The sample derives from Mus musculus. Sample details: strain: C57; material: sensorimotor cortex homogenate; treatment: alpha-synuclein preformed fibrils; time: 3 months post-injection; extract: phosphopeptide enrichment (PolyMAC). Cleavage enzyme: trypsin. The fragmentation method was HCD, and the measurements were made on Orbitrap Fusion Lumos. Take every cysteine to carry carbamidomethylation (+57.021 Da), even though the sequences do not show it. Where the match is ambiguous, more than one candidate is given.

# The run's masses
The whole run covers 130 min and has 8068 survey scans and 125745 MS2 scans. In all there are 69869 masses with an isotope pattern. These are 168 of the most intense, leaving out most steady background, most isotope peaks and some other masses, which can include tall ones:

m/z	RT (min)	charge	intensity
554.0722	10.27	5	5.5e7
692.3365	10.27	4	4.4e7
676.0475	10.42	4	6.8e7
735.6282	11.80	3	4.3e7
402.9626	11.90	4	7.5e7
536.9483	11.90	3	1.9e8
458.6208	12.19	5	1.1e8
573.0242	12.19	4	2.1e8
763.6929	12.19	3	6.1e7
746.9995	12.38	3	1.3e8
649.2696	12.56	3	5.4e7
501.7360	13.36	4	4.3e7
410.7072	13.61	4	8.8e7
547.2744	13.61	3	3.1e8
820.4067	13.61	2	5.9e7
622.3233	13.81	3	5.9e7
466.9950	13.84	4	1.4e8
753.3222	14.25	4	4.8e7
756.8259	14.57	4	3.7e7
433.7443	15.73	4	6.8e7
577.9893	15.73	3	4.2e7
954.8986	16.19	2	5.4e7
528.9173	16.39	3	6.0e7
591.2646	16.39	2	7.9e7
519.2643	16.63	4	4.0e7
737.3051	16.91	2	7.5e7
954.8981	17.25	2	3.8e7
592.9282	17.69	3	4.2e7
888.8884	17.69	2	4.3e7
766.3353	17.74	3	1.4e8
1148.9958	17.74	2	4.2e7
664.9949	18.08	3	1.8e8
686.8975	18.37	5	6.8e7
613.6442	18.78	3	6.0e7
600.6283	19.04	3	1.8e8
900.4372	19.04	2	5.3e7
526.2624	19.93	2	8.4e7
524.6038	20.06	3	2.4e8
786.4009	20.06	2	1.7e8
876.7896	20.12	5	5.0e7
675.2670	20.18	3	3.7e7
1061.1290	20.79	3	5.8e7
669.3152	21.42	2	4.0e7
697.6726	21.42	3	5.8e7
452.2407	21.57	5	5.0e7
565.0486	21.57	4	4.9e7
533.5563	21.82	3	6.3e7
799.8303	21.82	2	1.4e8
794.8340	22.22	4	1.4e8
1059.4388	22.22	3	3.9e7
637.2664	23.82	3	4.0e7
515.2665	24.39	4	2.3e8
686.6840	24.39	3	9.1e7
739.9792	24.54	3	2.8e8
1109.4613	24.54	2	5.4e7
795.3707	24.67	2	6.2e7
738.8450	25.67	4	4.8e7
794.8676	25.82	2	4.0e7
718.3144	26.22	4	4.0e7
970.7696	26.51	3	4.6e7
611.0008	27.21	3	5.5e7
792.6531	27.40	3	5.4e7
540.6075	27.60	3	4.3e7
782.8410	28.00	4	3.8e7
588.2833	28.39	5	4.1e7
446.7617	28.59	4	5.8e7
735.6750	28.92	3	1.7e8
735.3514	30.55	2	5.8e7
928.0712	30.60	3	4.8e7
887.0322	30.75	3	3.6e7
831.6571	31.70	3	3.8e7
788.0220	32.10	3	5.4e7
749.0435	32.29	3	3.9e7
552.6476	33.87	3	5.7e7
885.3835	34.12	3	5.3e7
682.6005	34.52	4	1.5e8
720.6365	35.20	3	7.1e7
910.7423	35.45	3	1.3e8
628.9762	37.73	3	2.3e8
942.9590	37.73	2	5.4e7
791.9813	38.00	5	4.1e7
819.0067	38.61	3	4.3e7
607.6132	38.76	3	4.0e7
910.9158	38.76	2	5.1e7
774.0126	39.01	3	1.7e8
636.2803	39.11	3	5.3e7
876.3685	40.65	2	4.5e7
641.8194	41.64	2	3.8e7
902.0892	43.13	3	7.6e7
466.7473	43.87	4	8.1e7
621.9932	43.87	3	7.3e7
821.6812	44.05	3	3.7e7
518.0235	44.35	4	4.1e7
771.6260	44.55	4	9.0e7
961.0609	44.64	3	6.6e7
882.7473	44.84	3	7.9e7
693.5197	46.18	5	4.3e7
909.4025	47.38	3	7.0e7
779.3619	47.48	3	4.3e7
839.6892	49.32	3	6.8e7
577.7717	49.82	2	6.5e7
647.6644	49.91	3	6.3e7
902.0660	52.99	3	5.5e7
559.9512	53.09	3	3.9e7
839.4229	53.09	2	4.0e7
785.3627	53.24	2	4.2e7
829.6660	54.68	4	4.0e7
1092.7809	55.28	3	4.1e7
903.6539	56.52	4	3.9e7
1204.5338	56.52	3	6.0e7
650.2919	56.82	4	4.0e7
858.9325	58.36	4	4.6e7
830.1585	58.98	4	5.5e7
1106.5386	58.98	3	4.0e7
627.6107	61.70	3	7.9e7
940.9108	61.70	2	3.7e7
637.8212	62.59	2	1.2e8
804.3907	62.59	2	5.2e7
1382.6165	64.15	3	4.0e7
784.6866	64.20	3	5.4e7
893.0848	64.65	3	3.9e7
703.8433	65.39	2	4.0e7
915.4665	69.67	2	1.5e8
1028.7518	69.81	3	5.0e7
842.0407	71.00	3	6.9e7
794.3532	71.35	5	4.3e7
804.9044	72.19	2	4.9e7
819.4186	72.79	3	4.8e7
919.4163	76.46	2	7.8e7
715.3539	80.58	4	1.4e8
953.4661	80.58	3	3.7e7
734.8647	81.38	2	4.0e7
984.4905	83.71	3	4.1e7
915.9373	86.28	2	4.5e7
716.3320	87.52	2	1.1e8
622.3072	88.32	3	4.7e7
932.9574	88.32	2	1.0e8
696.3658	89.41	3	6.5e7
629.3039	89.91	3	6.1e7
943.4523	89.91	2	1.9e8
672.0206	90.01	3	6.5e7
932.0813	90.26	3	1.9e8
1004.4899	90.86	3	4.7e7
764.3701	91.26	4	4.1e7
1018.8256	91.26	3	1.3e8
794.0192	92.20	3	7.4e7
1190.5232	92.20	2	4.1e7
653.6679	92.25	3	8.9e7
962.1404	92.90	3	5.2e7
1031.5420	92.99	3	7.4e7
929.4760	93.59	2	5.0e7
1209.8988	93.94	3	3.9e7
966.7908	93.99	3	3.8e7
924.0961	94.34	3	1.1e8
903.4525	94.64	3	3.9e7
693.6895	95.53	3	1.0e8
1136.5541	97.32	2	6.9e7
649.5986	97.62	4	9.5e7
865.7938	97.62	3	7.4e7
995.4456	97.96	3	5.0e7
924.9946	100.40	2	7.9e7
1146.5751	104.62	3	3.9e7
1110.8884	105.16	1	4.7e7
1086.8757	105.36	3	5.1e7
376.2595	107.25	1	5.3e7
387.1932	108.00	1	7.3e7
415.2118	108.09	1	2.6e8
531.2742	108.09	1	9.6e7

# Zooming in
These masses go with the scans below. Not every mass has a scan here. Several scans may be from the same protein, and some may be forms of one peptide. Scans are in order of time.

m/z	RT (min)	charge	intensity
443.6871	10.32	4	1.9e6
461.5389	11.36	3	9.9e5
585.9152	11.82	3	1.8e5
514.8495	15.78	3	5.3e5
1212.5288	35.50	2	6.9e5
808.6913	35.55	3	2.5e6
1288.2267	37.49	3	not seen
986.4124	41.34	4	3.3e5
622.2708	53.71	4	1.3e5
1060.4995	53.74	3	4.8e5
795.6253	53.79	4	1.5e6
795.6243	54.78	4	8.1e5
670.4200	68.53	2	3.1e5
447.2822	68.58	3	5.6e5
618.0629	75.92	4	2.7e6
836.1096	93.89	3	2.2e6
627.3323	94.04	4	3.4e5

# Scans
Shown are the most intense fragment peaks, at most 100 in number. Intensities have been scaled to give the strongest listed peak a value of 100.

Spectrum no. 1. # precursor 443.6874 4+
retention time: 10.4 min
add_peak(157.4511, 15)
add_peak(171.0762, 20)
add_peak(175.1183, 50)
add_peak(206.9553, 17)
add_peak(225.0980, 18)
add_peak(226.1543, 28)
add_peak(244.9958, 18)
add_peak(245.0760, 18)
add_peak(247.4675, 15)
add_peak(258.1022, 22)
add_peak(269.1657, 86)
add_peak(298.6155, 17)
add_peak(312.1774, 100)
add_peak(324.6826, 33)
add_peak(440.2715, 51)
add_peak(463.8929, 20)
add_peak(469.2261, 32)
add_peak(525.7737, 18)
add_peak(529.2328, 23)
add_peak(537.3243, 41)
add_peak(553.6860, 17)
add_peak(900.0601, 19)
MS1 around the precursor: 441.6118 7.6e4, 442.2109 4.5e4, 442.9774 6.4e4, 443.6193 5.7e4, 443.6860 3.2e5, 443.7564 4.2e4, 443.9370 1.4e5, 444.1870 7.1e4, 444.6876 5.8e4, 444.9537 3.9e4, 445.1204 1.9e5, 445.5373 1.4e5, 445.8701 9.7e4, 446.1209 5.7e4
Identified fragments: 175.12 -> y(1) +R, 312.18 -> y(2) +H, 440.27 -> y(3) +K, 537.32 -> y(4) +P, 269.17 -> y(4)^2, 553.69 -> b(9)^2, 324.68 -> y(5)-18^2, 469.23 -> y(8)-98^2, 525.77 -> y(9)-98^2, 225.10 -> int(SH), 226.15 -> int(PK), 245.08 -> int(DE)
Call: M[+15.9949]HDSHLS[+79.9663]SDEPKHR
Match probability: 55%
Lower-ranked matches: M[+15.9949]HDSHLSS[+79.9663]DEPKHR (prob. 45%)
These differ only in where the modification sits.

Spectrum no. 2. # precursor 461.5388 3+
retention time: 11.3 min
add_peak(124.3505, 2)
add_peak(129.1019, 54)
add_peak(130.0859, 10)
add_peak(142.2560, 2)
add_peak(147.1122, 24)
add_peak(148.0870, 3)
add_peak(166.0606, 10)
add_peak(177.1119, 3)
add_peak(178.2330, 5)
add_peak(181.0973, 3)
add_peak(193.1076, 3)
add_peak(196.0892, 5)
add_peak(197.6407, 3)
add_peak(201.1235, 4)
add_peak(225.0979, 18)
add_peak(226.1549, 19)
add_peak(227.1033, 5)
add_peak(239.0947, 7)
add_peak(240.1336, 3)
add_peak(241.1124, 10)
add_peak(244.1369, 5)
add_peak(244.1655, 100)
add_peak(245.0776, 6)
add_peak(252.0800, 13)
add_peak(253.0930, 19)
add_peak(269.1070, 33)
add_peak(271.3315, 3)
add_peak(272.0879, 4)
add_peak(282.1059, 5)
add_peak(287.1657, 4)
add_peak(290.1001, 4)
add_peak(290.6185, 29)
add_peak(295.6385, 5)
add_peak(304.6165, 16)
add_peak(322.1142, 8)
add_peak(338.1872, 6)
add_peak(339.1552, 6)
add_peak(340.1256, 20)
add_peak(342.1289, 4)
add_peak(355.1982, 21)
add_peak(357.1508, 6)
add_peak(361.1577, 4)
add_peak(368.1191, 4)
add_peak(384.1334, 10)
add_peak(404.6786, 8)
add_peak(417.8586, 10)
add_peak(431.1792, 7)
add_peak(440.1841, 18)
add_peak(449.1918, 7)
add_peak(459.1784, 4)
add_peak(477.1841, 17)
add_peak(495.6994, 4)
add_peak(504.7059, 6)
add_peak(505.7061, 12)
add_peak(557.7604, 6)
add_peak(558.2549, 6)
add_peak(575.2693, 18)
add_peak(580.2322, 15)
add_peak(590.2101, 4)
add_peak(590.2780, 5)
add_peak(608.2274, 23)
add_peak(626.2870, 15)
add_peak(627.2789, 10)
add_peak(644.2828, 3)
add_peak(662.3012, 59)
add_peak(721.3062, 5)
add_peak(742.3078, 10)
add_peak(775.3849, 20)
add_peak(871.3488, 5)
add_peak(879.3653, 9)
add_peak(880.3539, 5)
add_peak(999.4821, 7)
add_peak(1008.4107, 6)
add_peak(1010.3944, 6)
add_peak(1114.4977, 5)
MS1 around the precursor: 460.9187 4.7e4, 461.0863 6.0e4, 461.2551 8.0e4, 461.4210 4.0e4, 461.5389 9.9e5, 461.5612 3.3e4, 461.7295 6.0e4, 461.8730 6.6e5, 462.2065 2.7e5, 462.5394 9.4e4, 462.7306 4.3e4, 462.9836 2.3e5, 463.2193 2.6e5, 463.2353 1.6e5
Identified fragments: 147.11 -> y(1) +K, 244.17 -> y(2) +P, 575.27 -> y(5) +SDE, 662.30 -> y(6) +S, 775.38 -> y(7) +L, 999.48 -> y(9) +SH, 1114.50 -> y(10) +D, 557.76 -> y(10)^2, 626.29 -> y(11)^2 +H, 417.86 -> y(11)^3, 269.11 -> b(2) +MH, 384.13 -> b(3) +D, 608.23 -> b(5) +SH, 304.62 -> b(5)^2, 721.31 -> b(6) +L, 361.16 -> b(6)^2, 404.68 -> b(7)^2 +S, 1010.39 -> b(9) +SD, 505.71 -> b(9)^2, 129.10 -> y(1)-18, 130.09 -> y(1)-17, 226.15 -> y(2)-18, 355.20 -> y(3)-18, 644.28 -> y(6)-18, 590.21 -> b(5)-18, 241.11 -> a(2), 580.23 -> a(5), 201.12 -> int(LS), 225.10 -> int(SH), 227.10 -> int(EP), 245.08 -> int(DE), 253.09 -> int(HD), 272.09 -> int(SSD-18), 290.10 -> int(SSD), 322.11 -> int(HDS-18), 340.13 -> int(HDS), 342.13 -> int(DEP), 477.18 -> int(HDSH)
Call: MHDSHLSSDEPK
Match probability: 99%

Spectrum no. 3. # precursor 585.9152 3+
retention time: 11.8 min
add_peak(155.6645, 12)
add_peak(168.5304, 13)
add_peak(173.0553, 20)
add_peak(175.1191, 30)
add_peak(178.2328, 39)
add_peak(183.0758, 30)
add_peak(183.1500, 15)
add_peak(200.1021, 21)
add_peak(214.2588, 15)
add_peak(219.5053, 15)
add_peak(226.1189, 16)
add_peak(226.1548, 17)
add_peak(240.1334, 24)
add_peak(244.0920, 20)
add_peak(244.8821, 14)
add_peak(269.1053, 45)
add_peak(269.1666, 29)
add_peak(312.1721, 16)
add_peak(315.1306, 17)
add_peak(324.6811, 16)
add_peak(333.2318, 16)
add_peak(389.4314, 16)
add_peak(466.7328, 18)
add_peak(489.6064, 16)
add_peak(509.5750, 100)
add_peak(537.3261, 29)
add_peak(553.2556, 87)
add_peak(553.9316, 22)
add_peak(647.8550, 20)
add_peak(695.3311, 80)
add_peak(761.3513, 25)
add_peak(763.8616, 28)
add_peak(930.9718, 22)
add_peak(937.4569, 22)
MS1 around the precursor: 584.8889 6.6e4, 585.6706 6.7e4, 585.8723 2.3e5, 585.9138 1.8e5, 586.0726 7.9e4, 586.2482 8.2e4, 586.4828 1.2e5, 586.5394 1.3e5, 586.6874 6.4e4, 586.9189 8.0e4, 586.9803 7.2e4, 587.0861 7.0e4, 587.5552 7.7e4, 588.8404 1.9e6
Identified fragments: 175.12 -> y(1) +R, 537.33 -> y(4) +PKH, 269.17 -> y(4)^2, 269.11 -> b(2) +MH, 324.68 -> y(5)-18^2, 937.46 -> y(8)-98, 695.33 -> y(12)-98^2, 763.86 -> y(13)-98^2, 553.26 -> p-98^3, 226.15 -> int(PK)
Call: MHDSHLSS[+79.9663]DEPKHR
Match probability: 45%
Lower-ranked matches: MHDSHLS[+79.9663]SDEPKHR (prob. 35%); MHDS[+79.9663]HLSSDEPKHR (prob. 10%)
These differ only in where the modification sits.

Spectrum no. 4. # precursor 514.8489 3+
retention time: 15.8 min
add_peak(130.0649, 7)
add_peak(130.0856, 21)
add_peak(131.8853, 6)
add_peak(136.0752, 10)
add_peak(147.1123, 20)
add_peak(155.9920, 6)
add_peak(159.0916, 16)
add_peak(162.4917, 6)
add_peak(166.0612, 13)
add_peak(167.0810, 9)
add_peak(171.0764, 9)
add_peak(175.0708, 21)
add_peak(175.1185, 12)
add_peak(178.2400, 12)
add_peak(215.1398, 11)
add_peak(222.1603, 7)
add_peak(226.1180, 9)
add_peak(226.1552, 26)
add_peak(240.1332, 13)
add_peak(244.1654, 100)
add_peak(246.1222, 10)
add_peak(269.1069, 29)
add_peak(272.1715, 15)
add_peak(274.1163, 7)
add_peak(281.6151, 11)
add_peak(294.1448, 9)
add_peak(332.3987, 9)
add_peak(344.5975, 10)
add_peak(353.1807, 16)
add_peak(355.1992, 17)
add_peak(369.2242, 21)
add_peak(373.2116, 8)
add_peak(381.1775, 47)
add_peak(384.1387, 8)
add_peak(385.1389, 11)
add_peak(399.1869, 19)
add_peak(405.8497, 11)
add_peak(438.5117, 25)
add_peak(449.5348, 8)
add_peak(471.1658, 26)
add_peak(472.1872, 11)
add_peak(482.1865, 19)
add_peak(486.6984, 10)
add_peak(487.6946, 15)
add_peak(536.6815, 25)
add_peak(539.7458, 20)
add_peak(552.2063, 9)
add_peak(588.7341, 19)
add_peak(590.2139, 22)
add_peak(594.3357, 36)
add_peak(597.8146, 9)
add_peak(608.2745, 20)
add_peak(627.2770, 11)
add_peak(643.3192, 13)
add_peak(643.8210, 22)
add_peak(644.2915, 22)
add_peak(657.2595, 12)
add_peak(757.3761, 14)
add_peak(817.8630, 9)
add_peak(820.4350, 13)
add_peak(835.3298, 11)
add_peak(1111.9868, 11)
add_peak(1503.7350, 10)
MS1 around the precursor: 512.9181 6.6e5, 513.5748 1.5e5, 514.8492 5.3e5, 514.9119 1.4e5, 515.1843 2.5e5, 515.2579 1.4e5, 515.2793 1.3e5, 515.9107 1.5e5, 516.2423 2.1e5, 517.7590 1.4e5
Compared with scan 2, the neutral mass is about 159.93 Da heavier. Shared peaks include that scan's b(2), b(3), y(1) and y(2). Moved by the same mass, divided by the ion's charge: scan 2's y(11)^3 to 471.17.
Identified fragments: 147.11 -> y(1) +K, 244.17 -> y(2) +P, 373.21 -> y(3) +E, 471.17 -> y(11)^3, 269.11 -> b(2) +MH, 384.14 -> b(3) +D, 344.60 -> b(5)^2 +S[+79.9663]H, 130.09 -> y(1)-17, 226.16 -> y(2)-18, 355.20 -> y(3)-18, 644.29 -> y(6)-98, 757.38 -> y(7)-98, 487.69 -> y(8)-18^2, 588.73 -> y(10)-98^2, 657.26 -> y(11)-98^2, 590.21 -> b(5)-98, 536.68 -> b(9)-98^2, 482.19 -> p-98^3
Call: MHDS[+79.9663]HLS[+79.9663]SDEPK
Match probability: 55%
Lower-ranked matches: MHDS[+79.9663]HLSS[+79.9663]DEPK (prob. 40%)
These differ only in where the modification sits.

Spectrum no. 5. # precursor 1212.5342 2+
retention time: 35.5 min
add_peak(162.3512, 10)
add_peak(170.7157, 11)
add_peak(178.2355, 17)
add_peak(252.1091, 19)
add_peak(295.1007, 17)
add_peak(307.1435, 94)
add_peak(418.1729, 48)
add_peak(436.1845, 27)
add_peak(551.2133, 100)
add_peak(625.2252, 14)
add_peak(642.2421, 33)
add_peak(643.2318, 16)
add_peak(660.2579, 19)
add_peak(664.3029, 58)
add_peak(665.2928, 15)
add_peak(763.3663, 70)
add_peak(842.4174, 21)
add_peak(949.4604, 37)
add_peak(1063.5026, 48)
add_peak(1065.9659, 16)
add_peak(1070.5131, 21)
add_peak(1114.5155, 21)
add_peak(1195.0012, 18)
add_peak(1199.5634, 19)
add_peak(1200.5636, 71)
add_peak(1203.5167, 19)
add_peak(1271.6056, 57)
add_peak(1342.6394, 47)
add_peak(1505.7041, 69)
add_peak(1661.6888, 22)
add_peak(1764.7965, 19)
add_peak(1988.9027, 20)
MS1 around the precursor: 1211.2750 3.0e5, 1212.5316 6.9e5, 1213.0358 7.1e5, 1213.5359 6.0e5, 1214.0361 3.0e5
Identified fragments: 307.14 -> y(2) +CK, 436.18 -> y(3) +E, 551.21 -> y(4) +D, 664.30 -> y(5) +I, 763.37 -> y(6) +V, 949.46 -> y(8) +SV, 1063.50 -> y(9) +N, 1200.56 -> y(10) +H, 1271.61 -> y(11) +A, 1342.64 -> y(12) +A, 1505.70 -> y(13) +Y, 1764.80 -> y(15) +CV, 660.26 -> b(6), 1661.69 -> b(15), 1988.90 -> b(18) +VID, 418.17 -> y(3)-18, 642.24 -> b(6)-18, 643.23 -> b(6)-17, 1203.52 -> p-18^2, 252.11 -> int(HN)
Call: ESNSNQCVYAAHNSVVIDECK
Match probability: 99%

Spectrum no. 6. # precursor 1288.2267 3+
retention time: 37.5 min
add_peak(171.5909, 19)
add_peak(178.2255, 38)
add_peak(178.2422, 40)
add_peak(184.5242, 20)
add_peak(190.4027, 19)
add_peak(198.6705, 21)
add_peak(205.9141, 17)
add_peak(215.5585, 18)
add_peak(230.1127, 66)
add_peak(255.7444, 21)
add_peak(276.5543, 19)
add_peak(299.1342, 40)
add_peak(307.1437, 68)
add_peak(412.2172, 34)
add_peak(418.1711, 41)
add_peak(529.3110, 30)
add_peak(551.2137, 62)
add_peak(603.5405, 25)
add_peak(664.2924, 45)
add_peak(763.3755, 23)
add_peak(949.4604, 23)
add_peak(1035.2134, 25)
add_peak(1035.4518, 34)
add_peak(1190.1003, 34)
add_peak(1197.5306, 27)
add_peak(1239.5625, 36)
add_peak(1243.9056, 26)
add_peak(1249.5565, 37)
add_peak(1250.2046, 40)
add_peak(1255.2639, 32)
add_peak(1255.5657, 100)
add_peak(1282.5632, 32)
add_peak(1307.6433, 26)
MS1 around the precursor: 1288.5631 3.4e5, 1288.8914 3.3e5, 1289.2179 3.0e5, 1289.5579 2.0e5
Identified fragments: 307.14 -> y(2) +CK, 551.21 -> y(4) +DE, 664.29 -> y(5) +I, 763.38 -> y(6) +V, 949.46 -> y(8) +SV, 230.11 -> b(2) +TQ, 418.17 -> y(3)-18, 299.13 -> b(3)-98, 412.22 -> b(4)-98, 1282.56 -> b(22)-98^2
Call: TQS[+79.9663]IYDDKNHRESNSNQCVYAAHNSVVIDECK at M+1
Match probability: 35%
Lower-ranked matches: TQSIYDDKNHRESNS[+79.9663]NQCVYAAHNSVVIDECK at M+1 (prob. 25%); TQSIYDDKNHRES[+79.9663]NSNQCVYAAHNSVVIDECK at M+1 (prob. 20%)
These differ only in where the modification sits.

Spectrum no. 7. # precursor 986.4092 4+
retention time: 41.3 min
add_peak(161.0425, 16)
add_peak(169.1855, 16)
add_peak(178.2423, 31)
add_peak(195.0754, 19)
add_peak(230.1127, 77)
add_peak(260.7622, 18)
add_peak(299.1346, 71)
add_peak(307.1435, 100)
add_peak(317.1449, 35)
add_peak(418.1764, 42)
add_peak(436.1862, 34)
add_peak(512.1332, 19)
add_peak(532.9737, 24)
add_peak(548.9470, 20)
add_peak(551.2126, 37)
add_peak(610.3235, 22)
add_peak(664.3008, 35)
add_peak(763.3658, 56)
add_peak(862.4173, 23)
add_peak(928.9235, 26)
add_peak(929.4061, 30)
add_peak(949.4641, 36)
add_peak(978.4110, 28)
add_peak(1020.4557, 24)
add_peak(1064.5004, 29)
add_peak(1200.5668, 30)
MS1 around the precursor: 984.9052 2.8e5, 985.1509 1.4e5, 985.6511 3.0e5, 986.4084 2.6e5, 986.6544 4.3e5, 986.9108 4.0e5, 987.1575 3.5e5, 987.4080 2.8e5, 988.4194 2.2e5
Identified fragments: 307.14 -> y(2) +CK, 436.19 -> y(3) +E, 551.21 -> y(4) +D, 664.30 -> y(5) +I, 763.37 -> y(6) +V, 949.46 -> y(8) +SV, 1200.57 -> y(10) +HN, 230.11 -> b(2) +TQ, 317.14 -> b(3) +S, 418.18 -> y(3)-18, 299.13 -> b(3)-18
Call: TQSIYDDKNHRES[+79.9663]NS[+79.9663]NQCVYAAHNSVVIDECK at M+1
Match probability: 15%
Lower-ranked matches: TQSIYDDKNHRESNS[+79.9663]NQCVY[+79.9663]AAHNSVVIDECK at M+1 (prob. 10%); TQSIYDDKNHRES[+79.9663]NSNQCVY[+79.9663]AAHNSVVIDECK at M+1 (prob. 10%); TQSIY[+79.9663]DDKNHRES[+79.9663]NSNQCVYAAHN[+0.9840]SVVIDECK (prob. 10%)

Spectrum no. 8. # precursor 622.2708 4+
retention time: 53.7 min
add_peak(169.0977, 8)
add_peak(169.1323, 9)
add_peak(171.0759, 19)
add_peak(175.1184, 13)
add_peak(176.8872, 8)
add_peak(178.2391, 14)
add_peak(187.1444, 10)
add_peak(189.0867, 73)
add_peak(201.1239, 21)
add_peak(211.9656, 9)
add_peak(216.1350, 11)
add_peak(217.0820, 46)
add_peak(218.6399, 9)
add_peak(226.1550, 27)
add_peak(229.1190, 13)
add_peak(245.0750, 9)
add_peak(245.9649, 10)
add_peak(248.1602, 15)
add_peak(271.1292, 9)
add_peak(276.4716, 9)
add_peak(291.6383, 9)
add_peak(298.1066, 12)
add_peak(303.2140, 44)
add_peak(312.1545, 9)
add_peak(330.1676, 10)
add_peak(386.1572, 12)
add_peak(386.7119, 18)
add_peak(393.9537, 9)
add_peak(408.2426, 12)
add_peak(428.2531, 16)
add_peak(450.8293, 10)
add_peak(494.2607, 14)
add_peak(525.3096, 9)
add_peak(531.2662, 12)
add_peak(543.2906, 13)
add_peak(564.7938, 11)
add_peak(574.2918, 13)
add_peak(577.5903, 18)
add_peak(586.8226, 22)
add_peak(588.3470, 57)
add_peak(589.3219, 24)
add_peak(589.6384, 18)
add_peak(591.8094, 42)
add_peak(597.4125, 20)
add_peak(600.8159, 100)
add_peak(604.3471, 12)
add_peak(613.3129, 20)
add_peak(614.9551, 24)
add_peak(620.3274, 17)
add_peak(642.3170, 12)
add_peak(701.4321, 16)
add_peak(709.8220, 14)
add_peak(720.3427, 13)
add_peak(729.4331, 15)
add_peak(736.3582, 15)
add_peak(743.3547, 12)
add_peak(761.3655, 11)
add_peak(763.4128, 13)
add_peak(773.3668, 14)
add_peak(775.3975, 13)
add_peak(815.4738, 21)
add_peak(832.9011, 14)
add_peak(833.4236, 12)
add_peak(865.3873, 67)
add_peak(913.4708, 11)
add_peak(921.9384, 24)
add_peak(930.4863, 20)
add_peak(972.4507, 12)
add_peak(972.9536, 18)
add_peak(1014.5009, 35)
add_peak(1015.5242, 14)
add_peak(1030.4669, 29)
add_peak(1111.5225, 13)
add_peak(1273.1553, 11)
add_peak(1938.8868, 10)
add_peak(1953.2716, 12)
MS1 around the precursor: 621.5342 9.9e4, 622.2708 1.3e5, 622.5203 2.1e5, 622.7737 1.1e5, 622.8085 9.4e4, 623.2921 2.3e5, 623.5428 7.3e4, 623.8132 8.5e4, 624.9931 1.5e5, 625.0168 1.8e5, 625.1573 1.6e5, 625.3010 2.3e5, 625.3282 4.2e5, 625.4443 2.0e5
Identified fragments: 248.16 -> y(2) +TK, 736.36 -> y(6), 865.39 -> y(7) +E, 773.37 -> y(12)^2, 217.08 -> b(2) +SE, 330.17 -> b(3) +L, 921.94 -> y(15)-98^2, 972.45 -> y(16)-98^2, 312.15 -> b(3)-18, 189.09 -> a(2), 972.95 -> y(16)-98^2 M+1
Call: SELDTIDS[+79.9663]QHRMQEDIEMTK
Match probability: 70%
Lower-ranked matches: SELDT[+79.9663]IDSQHRMQEDIEMTK (prob. 15%)
These differ only in where the modification sits.

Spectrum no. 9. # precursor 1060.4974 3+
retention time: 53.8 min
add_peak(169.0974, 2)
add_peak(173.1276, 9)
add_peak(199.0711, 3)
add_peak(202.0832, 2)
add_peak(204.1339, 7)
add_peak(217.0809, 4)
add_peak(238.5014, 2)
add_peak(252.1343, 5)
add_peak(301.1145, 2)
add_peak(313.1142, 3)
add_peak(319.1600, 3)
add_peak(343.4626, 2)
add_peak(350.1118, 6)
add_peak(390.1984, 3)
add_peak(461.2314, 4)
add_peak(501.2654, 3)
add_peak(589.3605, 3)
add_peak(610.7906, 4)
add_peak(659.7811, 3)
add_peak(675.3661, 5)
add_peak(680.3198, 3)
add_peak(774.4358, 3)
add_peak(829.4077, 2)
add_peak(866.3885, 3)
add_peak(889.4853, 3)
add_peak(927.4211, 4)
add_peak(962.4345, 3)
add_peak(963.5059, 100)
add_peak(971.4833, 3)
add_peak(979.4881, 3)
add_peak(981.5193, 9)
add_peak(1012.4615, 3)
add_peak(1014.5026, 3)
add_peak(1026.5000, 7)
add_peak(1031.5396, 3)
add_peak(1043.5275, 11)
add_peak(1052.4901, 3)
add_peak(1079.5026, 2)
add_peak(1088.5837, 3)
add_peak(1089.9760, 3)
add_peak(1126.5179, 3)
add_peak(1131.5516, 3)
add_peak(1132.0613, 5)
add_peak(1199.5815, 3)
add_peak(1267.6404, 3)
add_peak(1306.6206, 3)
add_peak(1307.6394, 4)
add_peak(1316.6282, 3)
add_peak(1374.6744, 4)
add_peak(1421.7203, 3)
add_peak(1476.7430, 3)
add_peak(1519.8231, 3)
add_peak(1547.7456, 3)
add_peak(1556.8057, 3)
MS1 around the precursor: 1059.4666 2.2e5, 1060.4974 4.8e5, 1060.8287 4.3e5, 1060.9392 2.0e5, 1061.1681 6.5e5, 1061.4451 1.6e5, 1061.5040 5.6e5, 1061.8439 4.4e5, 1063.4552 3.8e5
Identified fragments: 204.13 -> y(2) +GK, 319.16 -> y(3) +N[+0.9840], 390.20 -> y(4) +A, 461.23 -> y(5) +A, 675.37 -> y(7) +TL, 774.44 -> y(8) +V, 1306.62 -> y(12), 217.08 -> b(2) +ES, 199.07 -> b(2)-18, 313.11 -> b(3)-18
Call: ESNSNQCVYAAHNSVVIDECKVTLAAN[+0.9840]GK
Match probability: 90%

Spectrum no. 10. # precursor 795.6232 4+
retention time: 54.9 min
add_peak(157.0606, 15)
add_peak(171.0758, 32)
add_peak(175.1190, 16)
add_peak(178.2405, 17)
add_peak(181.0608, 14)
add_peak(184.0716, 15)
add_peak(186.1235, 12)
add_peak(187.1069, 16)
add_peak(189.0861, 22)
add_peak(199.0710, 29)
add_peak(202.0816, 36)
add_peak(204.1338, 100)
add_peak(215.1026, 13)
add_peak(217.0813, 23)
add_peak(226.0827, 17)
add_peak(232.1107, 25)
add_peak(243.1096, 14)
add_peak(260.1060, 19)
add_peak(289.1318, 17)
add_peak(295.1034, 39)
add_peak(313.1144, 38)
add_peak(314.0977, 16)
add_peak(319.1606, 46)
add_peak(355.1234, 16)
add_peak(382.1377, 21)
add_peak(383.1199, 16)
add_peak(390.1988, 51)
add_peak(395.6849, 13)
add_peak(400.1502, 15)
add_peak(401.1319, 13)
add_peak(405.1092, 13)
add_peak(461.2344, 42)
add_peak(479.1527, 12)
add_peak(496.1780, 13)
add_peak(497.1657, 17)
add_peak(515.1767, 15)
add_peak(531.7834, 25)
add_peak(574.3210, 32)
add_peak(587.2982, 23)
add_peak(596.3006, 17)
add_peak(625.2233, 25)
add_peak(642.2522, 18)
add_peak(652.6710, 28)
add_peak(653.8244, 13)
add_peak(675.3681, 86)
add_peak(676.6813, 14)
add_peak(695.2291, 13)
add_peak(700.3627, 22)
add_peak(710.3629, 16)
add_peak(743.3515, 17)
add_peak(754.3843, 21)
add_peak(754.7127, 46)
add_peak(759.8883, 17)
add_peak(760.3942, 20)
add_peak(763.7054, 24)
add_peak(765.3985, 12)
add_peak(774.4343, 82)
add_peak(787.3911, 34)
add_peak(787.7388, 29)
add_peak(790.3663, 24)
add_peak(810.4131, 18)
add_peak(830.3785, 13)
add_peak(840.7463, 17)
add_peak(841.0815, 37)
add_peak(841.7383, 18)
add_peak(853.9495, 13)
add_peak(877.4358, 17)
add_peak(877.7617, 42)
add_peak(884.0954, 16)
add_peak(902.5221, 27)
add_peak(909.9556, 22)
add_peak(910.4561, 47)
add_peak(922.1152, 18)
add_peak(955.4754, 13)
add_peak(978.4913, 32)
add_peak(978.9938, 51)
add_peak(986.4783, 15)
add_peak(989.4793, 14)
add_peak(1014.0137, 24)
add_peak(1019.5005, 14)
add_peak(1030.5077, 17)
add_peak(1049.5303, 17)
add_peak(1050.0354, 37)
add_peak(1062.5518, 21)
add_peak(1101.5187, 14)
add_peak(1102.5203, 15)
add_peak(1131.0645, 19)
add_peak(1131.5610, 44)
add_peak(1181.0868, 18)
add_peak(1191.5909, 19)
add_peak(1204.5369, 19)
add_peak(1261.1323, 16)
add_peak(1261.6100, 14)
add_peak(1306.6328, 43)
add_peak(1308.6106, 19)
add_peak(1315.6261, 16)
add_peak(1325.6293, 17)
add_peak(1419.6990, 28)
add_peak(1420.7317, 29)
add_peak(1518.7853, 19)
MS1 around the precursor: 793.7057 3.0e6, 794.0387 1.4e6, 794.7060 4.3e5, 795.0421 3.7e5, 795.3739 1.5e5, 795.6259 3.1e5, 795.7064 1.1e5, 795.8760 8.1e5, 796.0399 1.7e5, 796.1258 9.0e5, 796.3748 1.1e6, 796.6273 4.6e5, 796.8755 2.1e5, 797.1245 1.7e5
Same neutral mass as scan 9, in a different charge state. Shared peaks include that scan's b(2), y(2), y(3), y(4), y(5), y(7), y(8) and y(12).
Identified fragments: 204.13 -> y(2) +GK, 319.16 -> y(3) +N[+0.9840], 390.20 -> y(4) +A, 461.23 -> y(5) +A, 574.32 -> y(6) +L, 675.37 -> y(7) +T, 774.43 -> y(8) +V, 902.52 -> y(9) +K, 1062.55 -> y(10) +C, 531.78 -> y(10)^2, 1191.59 -> y(11) +E, 596.30 -> y(11)^2, 1306.63 -> y(12) +D, 653.82 -> y(12)^2, 1419.70 -> y(13) +I, 710.36 -> y(13)^2, 1518.79 -> y(14) +V, 759.89 -> y(14)^2, 909.96 -> y(17)^2 +NSV, 978.49 -> y(18)^2 +H, 652.67 -> y(18)^3, 1014.01 -> y(19)^2 +A, 1049.53 -> y(20)^2 +A, 1131.06 -> y(21)^2 +Y, 754.38 -> y(21)^3, 787.39 -> y(22)^3 +V, 840.75 -> y(23)^3 +C, 217.08 -> b(2) +ES, 186.12 -> y(2)-18, 187.11 -> y(2)-17, 587.30 -> y(11)-18^2, 1315.63 -> y(24)-18^2, 199.07 -> b(2)-18, 313.11 -> b(3)-18, 314.10 -> b(3)-17, 400.15 -> b(4)-18, 401.13 -> b(4)-17, 515.18 -> b(5)-17, 642.25 -> b(6)-18, 189.09 -> a(2), 184.07 -> int(SN-18), 202.08 -> int(SN), 232.11 -> int(CV-28), 243.11 -> int(NQ), 260.11 -> int(CV), 289.13 -> int(CK), 405.11 -> int(DEC), 754.71 -> y(21)^3 M+1, 760.39 -> y(14)^2 M+1, 841.08 -> y(23)^3 M+1, 910.46 -> y(17)^2 M+1, 978.99 -> y(18)^2 M+1, 1050.04 -> y(20)^2 M+1, 1131.56 -> y(21)^2 M+1
Call: ESNSNQCVYAAHNSVVIDECKVTLAAN[+0.9840]GK
Match probability: 99%

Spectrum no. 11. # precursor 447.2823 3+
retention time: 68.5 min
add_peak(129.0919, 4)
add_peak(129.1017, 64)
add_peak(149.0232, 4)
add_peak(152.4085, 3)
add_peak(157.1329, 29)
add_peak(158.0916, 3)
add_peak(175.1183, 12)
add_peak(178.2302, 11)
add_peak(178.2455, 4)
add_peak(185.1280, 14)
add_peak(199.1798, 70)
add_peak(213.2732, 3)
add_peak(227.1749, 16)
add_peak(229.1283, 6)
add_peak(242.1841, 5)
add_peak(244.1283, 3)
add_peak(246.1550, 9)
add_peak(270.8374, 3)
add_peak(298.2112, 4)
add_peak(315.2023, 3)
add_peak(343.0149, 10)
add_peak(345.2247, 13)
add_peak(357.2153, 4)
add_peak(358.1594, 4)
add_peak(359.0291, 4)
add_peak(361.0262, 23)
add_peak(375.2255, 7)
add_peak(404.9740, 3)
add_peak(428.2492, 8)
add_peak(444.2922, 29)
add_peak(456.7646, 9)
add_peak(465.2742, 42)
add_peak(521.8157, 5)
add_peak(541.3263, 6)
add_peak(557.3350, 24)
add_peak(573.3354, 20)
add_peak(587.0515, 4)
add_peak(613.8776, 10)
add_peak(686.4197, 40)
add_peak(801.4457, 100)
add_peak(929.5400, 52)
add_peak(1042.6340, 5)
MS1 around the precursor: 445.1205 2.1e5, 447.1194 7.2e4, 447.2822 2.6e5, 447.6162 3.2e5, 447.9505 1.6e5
Identified fragments: 175.12 -> y(1) +R, 246.16 -> y(2) +A, 345.22 -> y(3) +V, 444.29 -> y(4) +V, 573.34 -> y(5) +E, 686.42 -> y(6) +L, 801.45 -> y(7) +D, 929.54 -> y(8) +K, 465.27 -> y(8)^2, 1042.63 -> y(9) +I, 521.82 -> y(9)^2, 557.34 -> y(10)^2 +A, 613.88 -> y(11)^2 +I, 227.17 -> b(2) +II, 298.21 -> b(3) +A, 158.09 -> y(1)-17, 229.13 -> y(2)-17, 456.76 -> y(8)-17^2, 199.18 -> a(2), 157.13 -> int(IA-28), 185.13 -> int(IA), 242.18 -> int(IK), 244.13 -> int(KD), 357.22 -> int(IKD), 358.16 -> int(DLE), 428.25 -> int(AIKD)
Call: IIAIKDLEVVAR
Match probability: 99%

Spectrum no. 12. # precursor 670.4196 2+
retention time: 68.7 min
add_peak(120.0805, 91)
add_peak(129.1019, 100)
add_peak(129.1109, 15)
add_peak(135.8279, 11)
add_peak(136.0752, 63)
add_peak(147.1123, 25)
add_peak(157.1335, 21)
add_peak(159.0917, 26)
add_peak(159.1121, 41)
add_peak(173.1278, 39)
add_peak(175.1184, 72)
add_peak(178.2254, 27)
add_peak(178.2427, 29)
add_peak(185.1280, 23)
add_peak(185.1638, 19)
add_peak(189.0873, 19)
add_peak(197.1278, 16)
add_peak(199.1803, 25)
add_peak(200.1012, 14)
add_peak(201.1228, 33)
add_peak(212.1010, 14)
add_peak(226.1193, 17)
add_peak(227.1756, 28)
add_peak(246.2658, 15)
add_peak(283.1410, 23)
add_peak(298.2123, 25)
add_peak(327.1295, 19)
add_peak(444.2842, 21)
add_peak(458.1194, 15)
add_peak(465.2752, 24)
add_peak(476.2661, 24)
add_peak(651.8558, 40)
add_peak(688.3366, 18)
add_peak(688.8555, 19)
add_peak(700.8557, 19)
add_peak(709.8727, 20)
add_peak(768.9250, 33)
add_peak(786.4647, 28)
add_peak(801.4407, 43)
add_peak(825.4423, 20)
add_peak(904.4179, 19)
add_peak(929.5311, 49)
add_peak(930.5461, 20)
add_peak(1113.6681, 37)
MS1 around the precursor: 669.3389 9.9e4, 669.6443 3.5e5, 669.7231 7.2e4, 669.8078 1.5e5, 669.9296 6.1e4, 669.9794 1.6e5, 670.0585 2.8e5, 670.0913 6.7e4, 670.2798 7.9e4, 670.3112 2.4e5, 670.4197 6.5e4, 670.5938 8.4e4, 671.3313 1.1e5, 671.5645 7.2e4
Same neutral mass as scan 11, at another charge and at about the same time. Recurring here: scan 11's b(2), b(3), y(1), y(4), y(7), y(8) and y(8)^2.
Identified fragments: 175.12 -> y(1) +R, 444.28 -> y(4) +VVA, 801.44 -> y(7) +DLE, 929.53 -> y(8) +K, 465.28 -> y(8)^2, 1113.67 -> y(10) +AI, 227.18 -> b(2) +II, 298.21 -> b(3) +A, 199.18 -> a(2)
Call: IIAIKDLEVVAR
Match probability: 99%

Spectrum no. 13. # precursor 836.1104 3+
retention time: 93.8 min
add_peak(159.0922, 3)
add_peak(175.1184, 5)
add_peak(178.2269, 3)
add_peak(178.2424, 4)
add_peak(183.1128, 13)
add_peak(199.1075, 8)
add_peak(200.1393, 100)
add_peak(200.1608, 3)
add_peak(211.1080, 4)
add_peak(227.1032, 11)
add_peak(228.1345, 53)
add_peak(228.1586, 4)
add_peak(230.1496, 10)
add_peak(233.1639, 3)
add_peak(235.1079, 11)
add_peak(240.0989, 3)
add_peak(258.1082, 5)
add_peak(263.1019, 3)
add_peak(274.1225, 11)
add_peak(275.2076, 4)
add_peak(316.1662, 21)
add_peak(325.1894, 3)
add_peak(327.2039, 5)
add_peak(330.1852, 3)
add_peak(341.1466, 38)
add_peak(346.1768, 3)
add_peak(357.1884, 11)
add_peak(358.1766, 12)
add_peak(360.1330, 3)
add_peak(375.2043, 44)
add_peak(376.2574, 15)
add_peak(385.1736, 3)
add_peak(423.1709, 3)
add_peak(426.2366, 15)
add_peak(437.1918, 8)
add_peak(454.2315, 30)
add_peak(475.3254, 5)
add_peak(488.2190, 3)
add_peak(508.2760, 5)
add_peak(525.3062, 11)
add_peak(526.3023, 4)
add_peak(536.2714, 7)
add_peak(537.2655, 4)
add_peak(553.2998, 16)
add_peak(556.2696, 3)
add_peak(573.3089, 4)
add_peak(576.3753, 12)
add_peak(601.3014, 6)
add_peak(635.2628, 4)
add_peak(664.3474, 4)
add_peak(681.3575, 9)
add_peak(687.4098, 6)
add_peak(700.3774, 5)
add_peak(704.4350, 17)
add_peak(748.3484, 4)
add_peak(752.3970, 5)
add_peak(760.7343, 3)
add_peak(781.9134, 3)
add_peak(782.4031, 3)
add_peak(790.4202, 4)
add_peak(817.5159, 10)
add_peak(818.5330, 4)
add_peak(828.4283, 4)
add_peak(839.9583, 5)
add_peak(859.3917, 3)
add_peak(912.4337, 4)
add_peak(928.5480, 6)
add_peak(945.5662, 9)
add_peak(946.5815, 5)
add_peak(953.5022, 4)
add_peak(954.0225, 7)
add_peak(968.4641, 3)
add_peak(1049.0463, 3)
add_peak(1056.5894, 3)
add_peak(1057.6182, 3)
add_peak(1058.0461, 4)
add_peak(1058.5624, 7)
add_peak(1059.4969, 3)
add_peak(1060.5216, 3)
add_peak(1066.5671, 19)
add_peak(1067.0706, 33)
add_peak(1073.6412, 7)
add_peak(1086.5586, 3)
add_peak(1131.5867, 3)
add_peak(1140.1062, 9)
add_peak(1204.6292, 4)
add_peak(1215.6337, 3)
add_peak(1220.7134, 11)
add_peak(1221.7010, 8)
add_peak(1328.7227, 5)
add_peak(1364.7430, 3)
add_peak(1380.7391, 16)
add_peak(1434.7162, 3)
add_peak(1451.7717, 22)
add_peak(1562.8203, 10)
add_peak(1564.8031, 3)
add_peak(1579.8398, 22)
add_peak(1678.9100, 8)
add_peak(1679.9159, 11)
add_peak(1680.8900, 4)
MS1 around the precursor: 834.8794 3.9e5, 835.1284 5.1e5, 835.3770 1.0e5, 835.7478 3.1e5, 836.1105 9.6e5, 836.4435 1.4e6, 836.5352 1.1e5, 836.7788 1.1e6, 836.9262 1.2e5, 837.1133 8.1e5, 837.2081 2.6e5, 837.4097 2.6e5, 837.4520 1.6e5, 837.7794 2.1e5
Identified fragments: 275.21 -> y(2) +KK, 376.26 -> y(3) +T, 475.33 -> y(4) +V, 576.38 -> y(5) +T, 704.44 -> y(6) +Q, 817.52 -> y(7) +I, 945.57 -> y(8) +Q, 1073.64 -> y(9) +Q, 1220.71 -> y(10) +F, 1380.74 -> y(11) +C, 1451.77 -> y(12) +A, 1579.84 -> y(13) +Q, 790.42 -> y(13)^2, 1678.91 -> y(14) +V, 839.96 -> y(14)^2, 1066.57 -> y(18)^2, 1140.11 -> y(19)^2 +F, 228.13 -> b(2) +NL, 375.20 -> b(3) +F, 601.30 -> b(5) +PE, 828.43 -> b(7) +NL, 687.41 -> y(6)-17, 928.55 -> y(8)-17, 1562.82 -> y(13)-17, 781.91 -> y(13)-17^2, 1058.05 -> y(18)-17^2, 1131.59 -> y(19)-17^2, 211.11 -> b(2)-17, 357.19 -> b(3)-18, 358.18 -> b(3)-17, 200.14 -> a(2), 573.31 -> a(5), 199.11 -> int(PE-28), 227.10 -> int(PE), 230.15 -> int(TK), 327.20 -> int(NLV), 341.15 -> int(PEN), 360.13 -> int(QAC), 454.23 -> int(PENL), 488.22 -> int(FPEN), 553.30 -> int(PENLV), 681.36 -> int(PENLVQ), 1067.07 -> y(18)^2 M+1, 1679.92 -> y(14) M+1
Call: NLFPENLVQACFQQIQTVTKK
Match probability: 99%

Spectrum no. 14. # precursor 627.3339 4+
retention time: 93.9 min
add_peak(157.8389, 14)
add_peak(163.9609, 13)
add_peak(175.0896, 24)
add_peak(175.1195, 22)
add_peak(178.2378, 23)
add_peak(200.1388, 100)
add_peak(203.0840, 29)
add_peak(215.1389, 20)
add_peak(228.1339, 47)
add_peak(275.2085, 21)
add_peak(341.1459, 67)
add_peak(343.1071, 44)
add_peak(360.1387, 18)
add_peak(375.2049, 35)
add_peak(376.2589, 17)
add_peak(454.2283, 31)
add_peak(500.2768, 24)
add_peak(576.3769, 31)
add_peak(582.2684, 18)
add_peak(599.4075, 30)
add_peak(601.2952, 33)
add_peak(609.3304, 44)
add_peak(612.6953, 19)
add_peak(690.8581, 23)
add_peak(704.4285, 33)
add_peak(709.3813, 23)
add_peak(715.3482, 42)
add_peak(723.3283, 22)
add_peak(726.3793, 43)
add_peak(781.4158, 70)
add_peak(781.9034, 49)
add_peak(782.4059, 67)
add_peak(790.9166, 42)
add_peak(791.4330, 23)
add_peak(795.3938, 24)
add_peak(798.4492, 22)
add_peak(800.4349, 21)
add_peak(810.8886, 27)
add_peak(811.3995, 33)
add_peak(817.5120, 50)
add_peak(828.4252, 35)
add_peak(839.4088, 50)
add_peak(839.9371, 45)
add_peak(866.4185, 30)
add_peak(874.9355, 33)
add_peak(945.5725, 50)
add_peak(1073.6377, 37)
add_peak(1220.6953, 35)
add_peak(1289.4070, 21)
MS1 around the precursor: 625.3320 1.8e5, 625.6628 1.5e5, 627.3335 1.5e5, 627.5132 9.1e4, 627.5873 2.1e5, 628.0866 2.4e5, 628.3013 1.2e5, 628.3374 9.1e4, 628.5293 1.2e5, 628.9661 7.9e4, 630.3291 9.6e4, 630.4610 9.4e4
The same neutral mass as scan 13, in a different charge state and at about the same time. Shared peaks include scan 13's y(2), y(3), y(5), y(6), y(7), y(8), y(9) and y(10).
Identified fragments: 275.21 -> y(2) +KK, 376.26 -> y(3) +T, 576.38 -> y(5) +TV, 704.43 -> y(6) +Q, 817.51 -> y(7) +I, 945.57 -> y(8) +Q, 1073.64 -> y(9) +Q, 1220.70 -> y(10) +F, 690.86 -> y(11)^2 +C, 726.38 -> y(12)^2 +A, 839.94 -> y(14)^2 +VQ, 228.13 -> b(2) +NL, 375.20 -> b(3) +F, 601.30 -> b(5) +PE, 715.35 -> b(6) +N, 828.43 -> b(7) +L, 781.42 -> y(13)-18^2, 781.90 -> y(13)-17^2, 811.40 -> b(7)-17, 200.14 -> a(2), 800.43 -> a(7), 341.15 -> int(PEN), 454.23 -> int(PENL), 782.41 -> y(13)-17^2 M+1
Call: NLFPENLVQACFQQIQTVTKK
Match probability: 99%

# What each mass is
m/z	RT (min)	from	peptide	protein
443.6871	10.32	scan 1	M[+15.9949]HDSHLS[+79.9663]SDEPKHR (site uncertain)	Slc1a2
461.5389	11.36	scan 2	MHDSHLSSDEPK	Slc1a2
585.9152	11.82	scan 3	MHDSHLSS[+79.9663]DEPKHR (site uncertain)	Slc1a2
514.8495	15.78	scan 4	MHDS[+79.9663]HLS[+79.9663]SDEPK (site uncertain)	Slc1a2
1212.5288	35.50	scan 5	ESNSNQCVYAAHNSVVIDECK	Slc1a2
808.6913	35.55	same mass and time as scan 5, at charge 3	ESNSNQCVYAAHNSVVIDECK	Slc1a2
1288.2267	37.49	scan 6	TQS[+79.9663]IYDDKNHRESNSNQCVYAAHNSVVIDECK at M+1 (only a guess)	Slc1a2, if the peptide is right
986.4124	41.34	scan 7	TQSIYDDKNHRES[+79.9663]NS[+79.9663]NQCVYAAHNSVVIDECK at M+1 (only a guess)	Slc1a2, if the peptide is right
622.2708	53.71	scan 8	SELDTIDS[+79.9663]QHRMQEDIEMTK (site uncertain)	Slc1a2
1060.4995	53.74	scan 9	ESNSNQCVYAAHNSVVIDECKVTLAAN[+0.9840]GK	Slc1a2
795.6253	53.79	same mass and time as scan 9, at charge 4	ESNSNQCVYAAHNSVVIDECKVTLAAN[+0.9840]GK	Slc1a2
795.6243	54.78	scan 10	ESNSNQCVYAAHNSVVIDECKVTLAAN[+0.9840]GK	Slc1a2
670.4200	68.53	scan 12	IIAIKDLEVVAR	Slc1a2
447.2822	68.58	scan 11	IIAIKDLEVVAR	Slc1a2
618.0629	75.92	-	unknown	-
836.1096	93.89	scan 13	NLFPENLVQACFQQIQTVTKK	Slc1a2
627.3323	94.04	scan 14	NLFPENLVQACFQQIQTVTKK	Slc1a2

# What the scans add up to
- Scans 1, 2, 3, 4, 5, 8, 9, 10, 11, 12, 13 and 14: 7 peptides of Excitatory amino acid transporter 2 (Slc1a2, P43006). These scans cover residues 18-31, 174-194, 299-310, 498-517 and 529-557 of its 572 residues. Scans 6 and 7 may belong here too.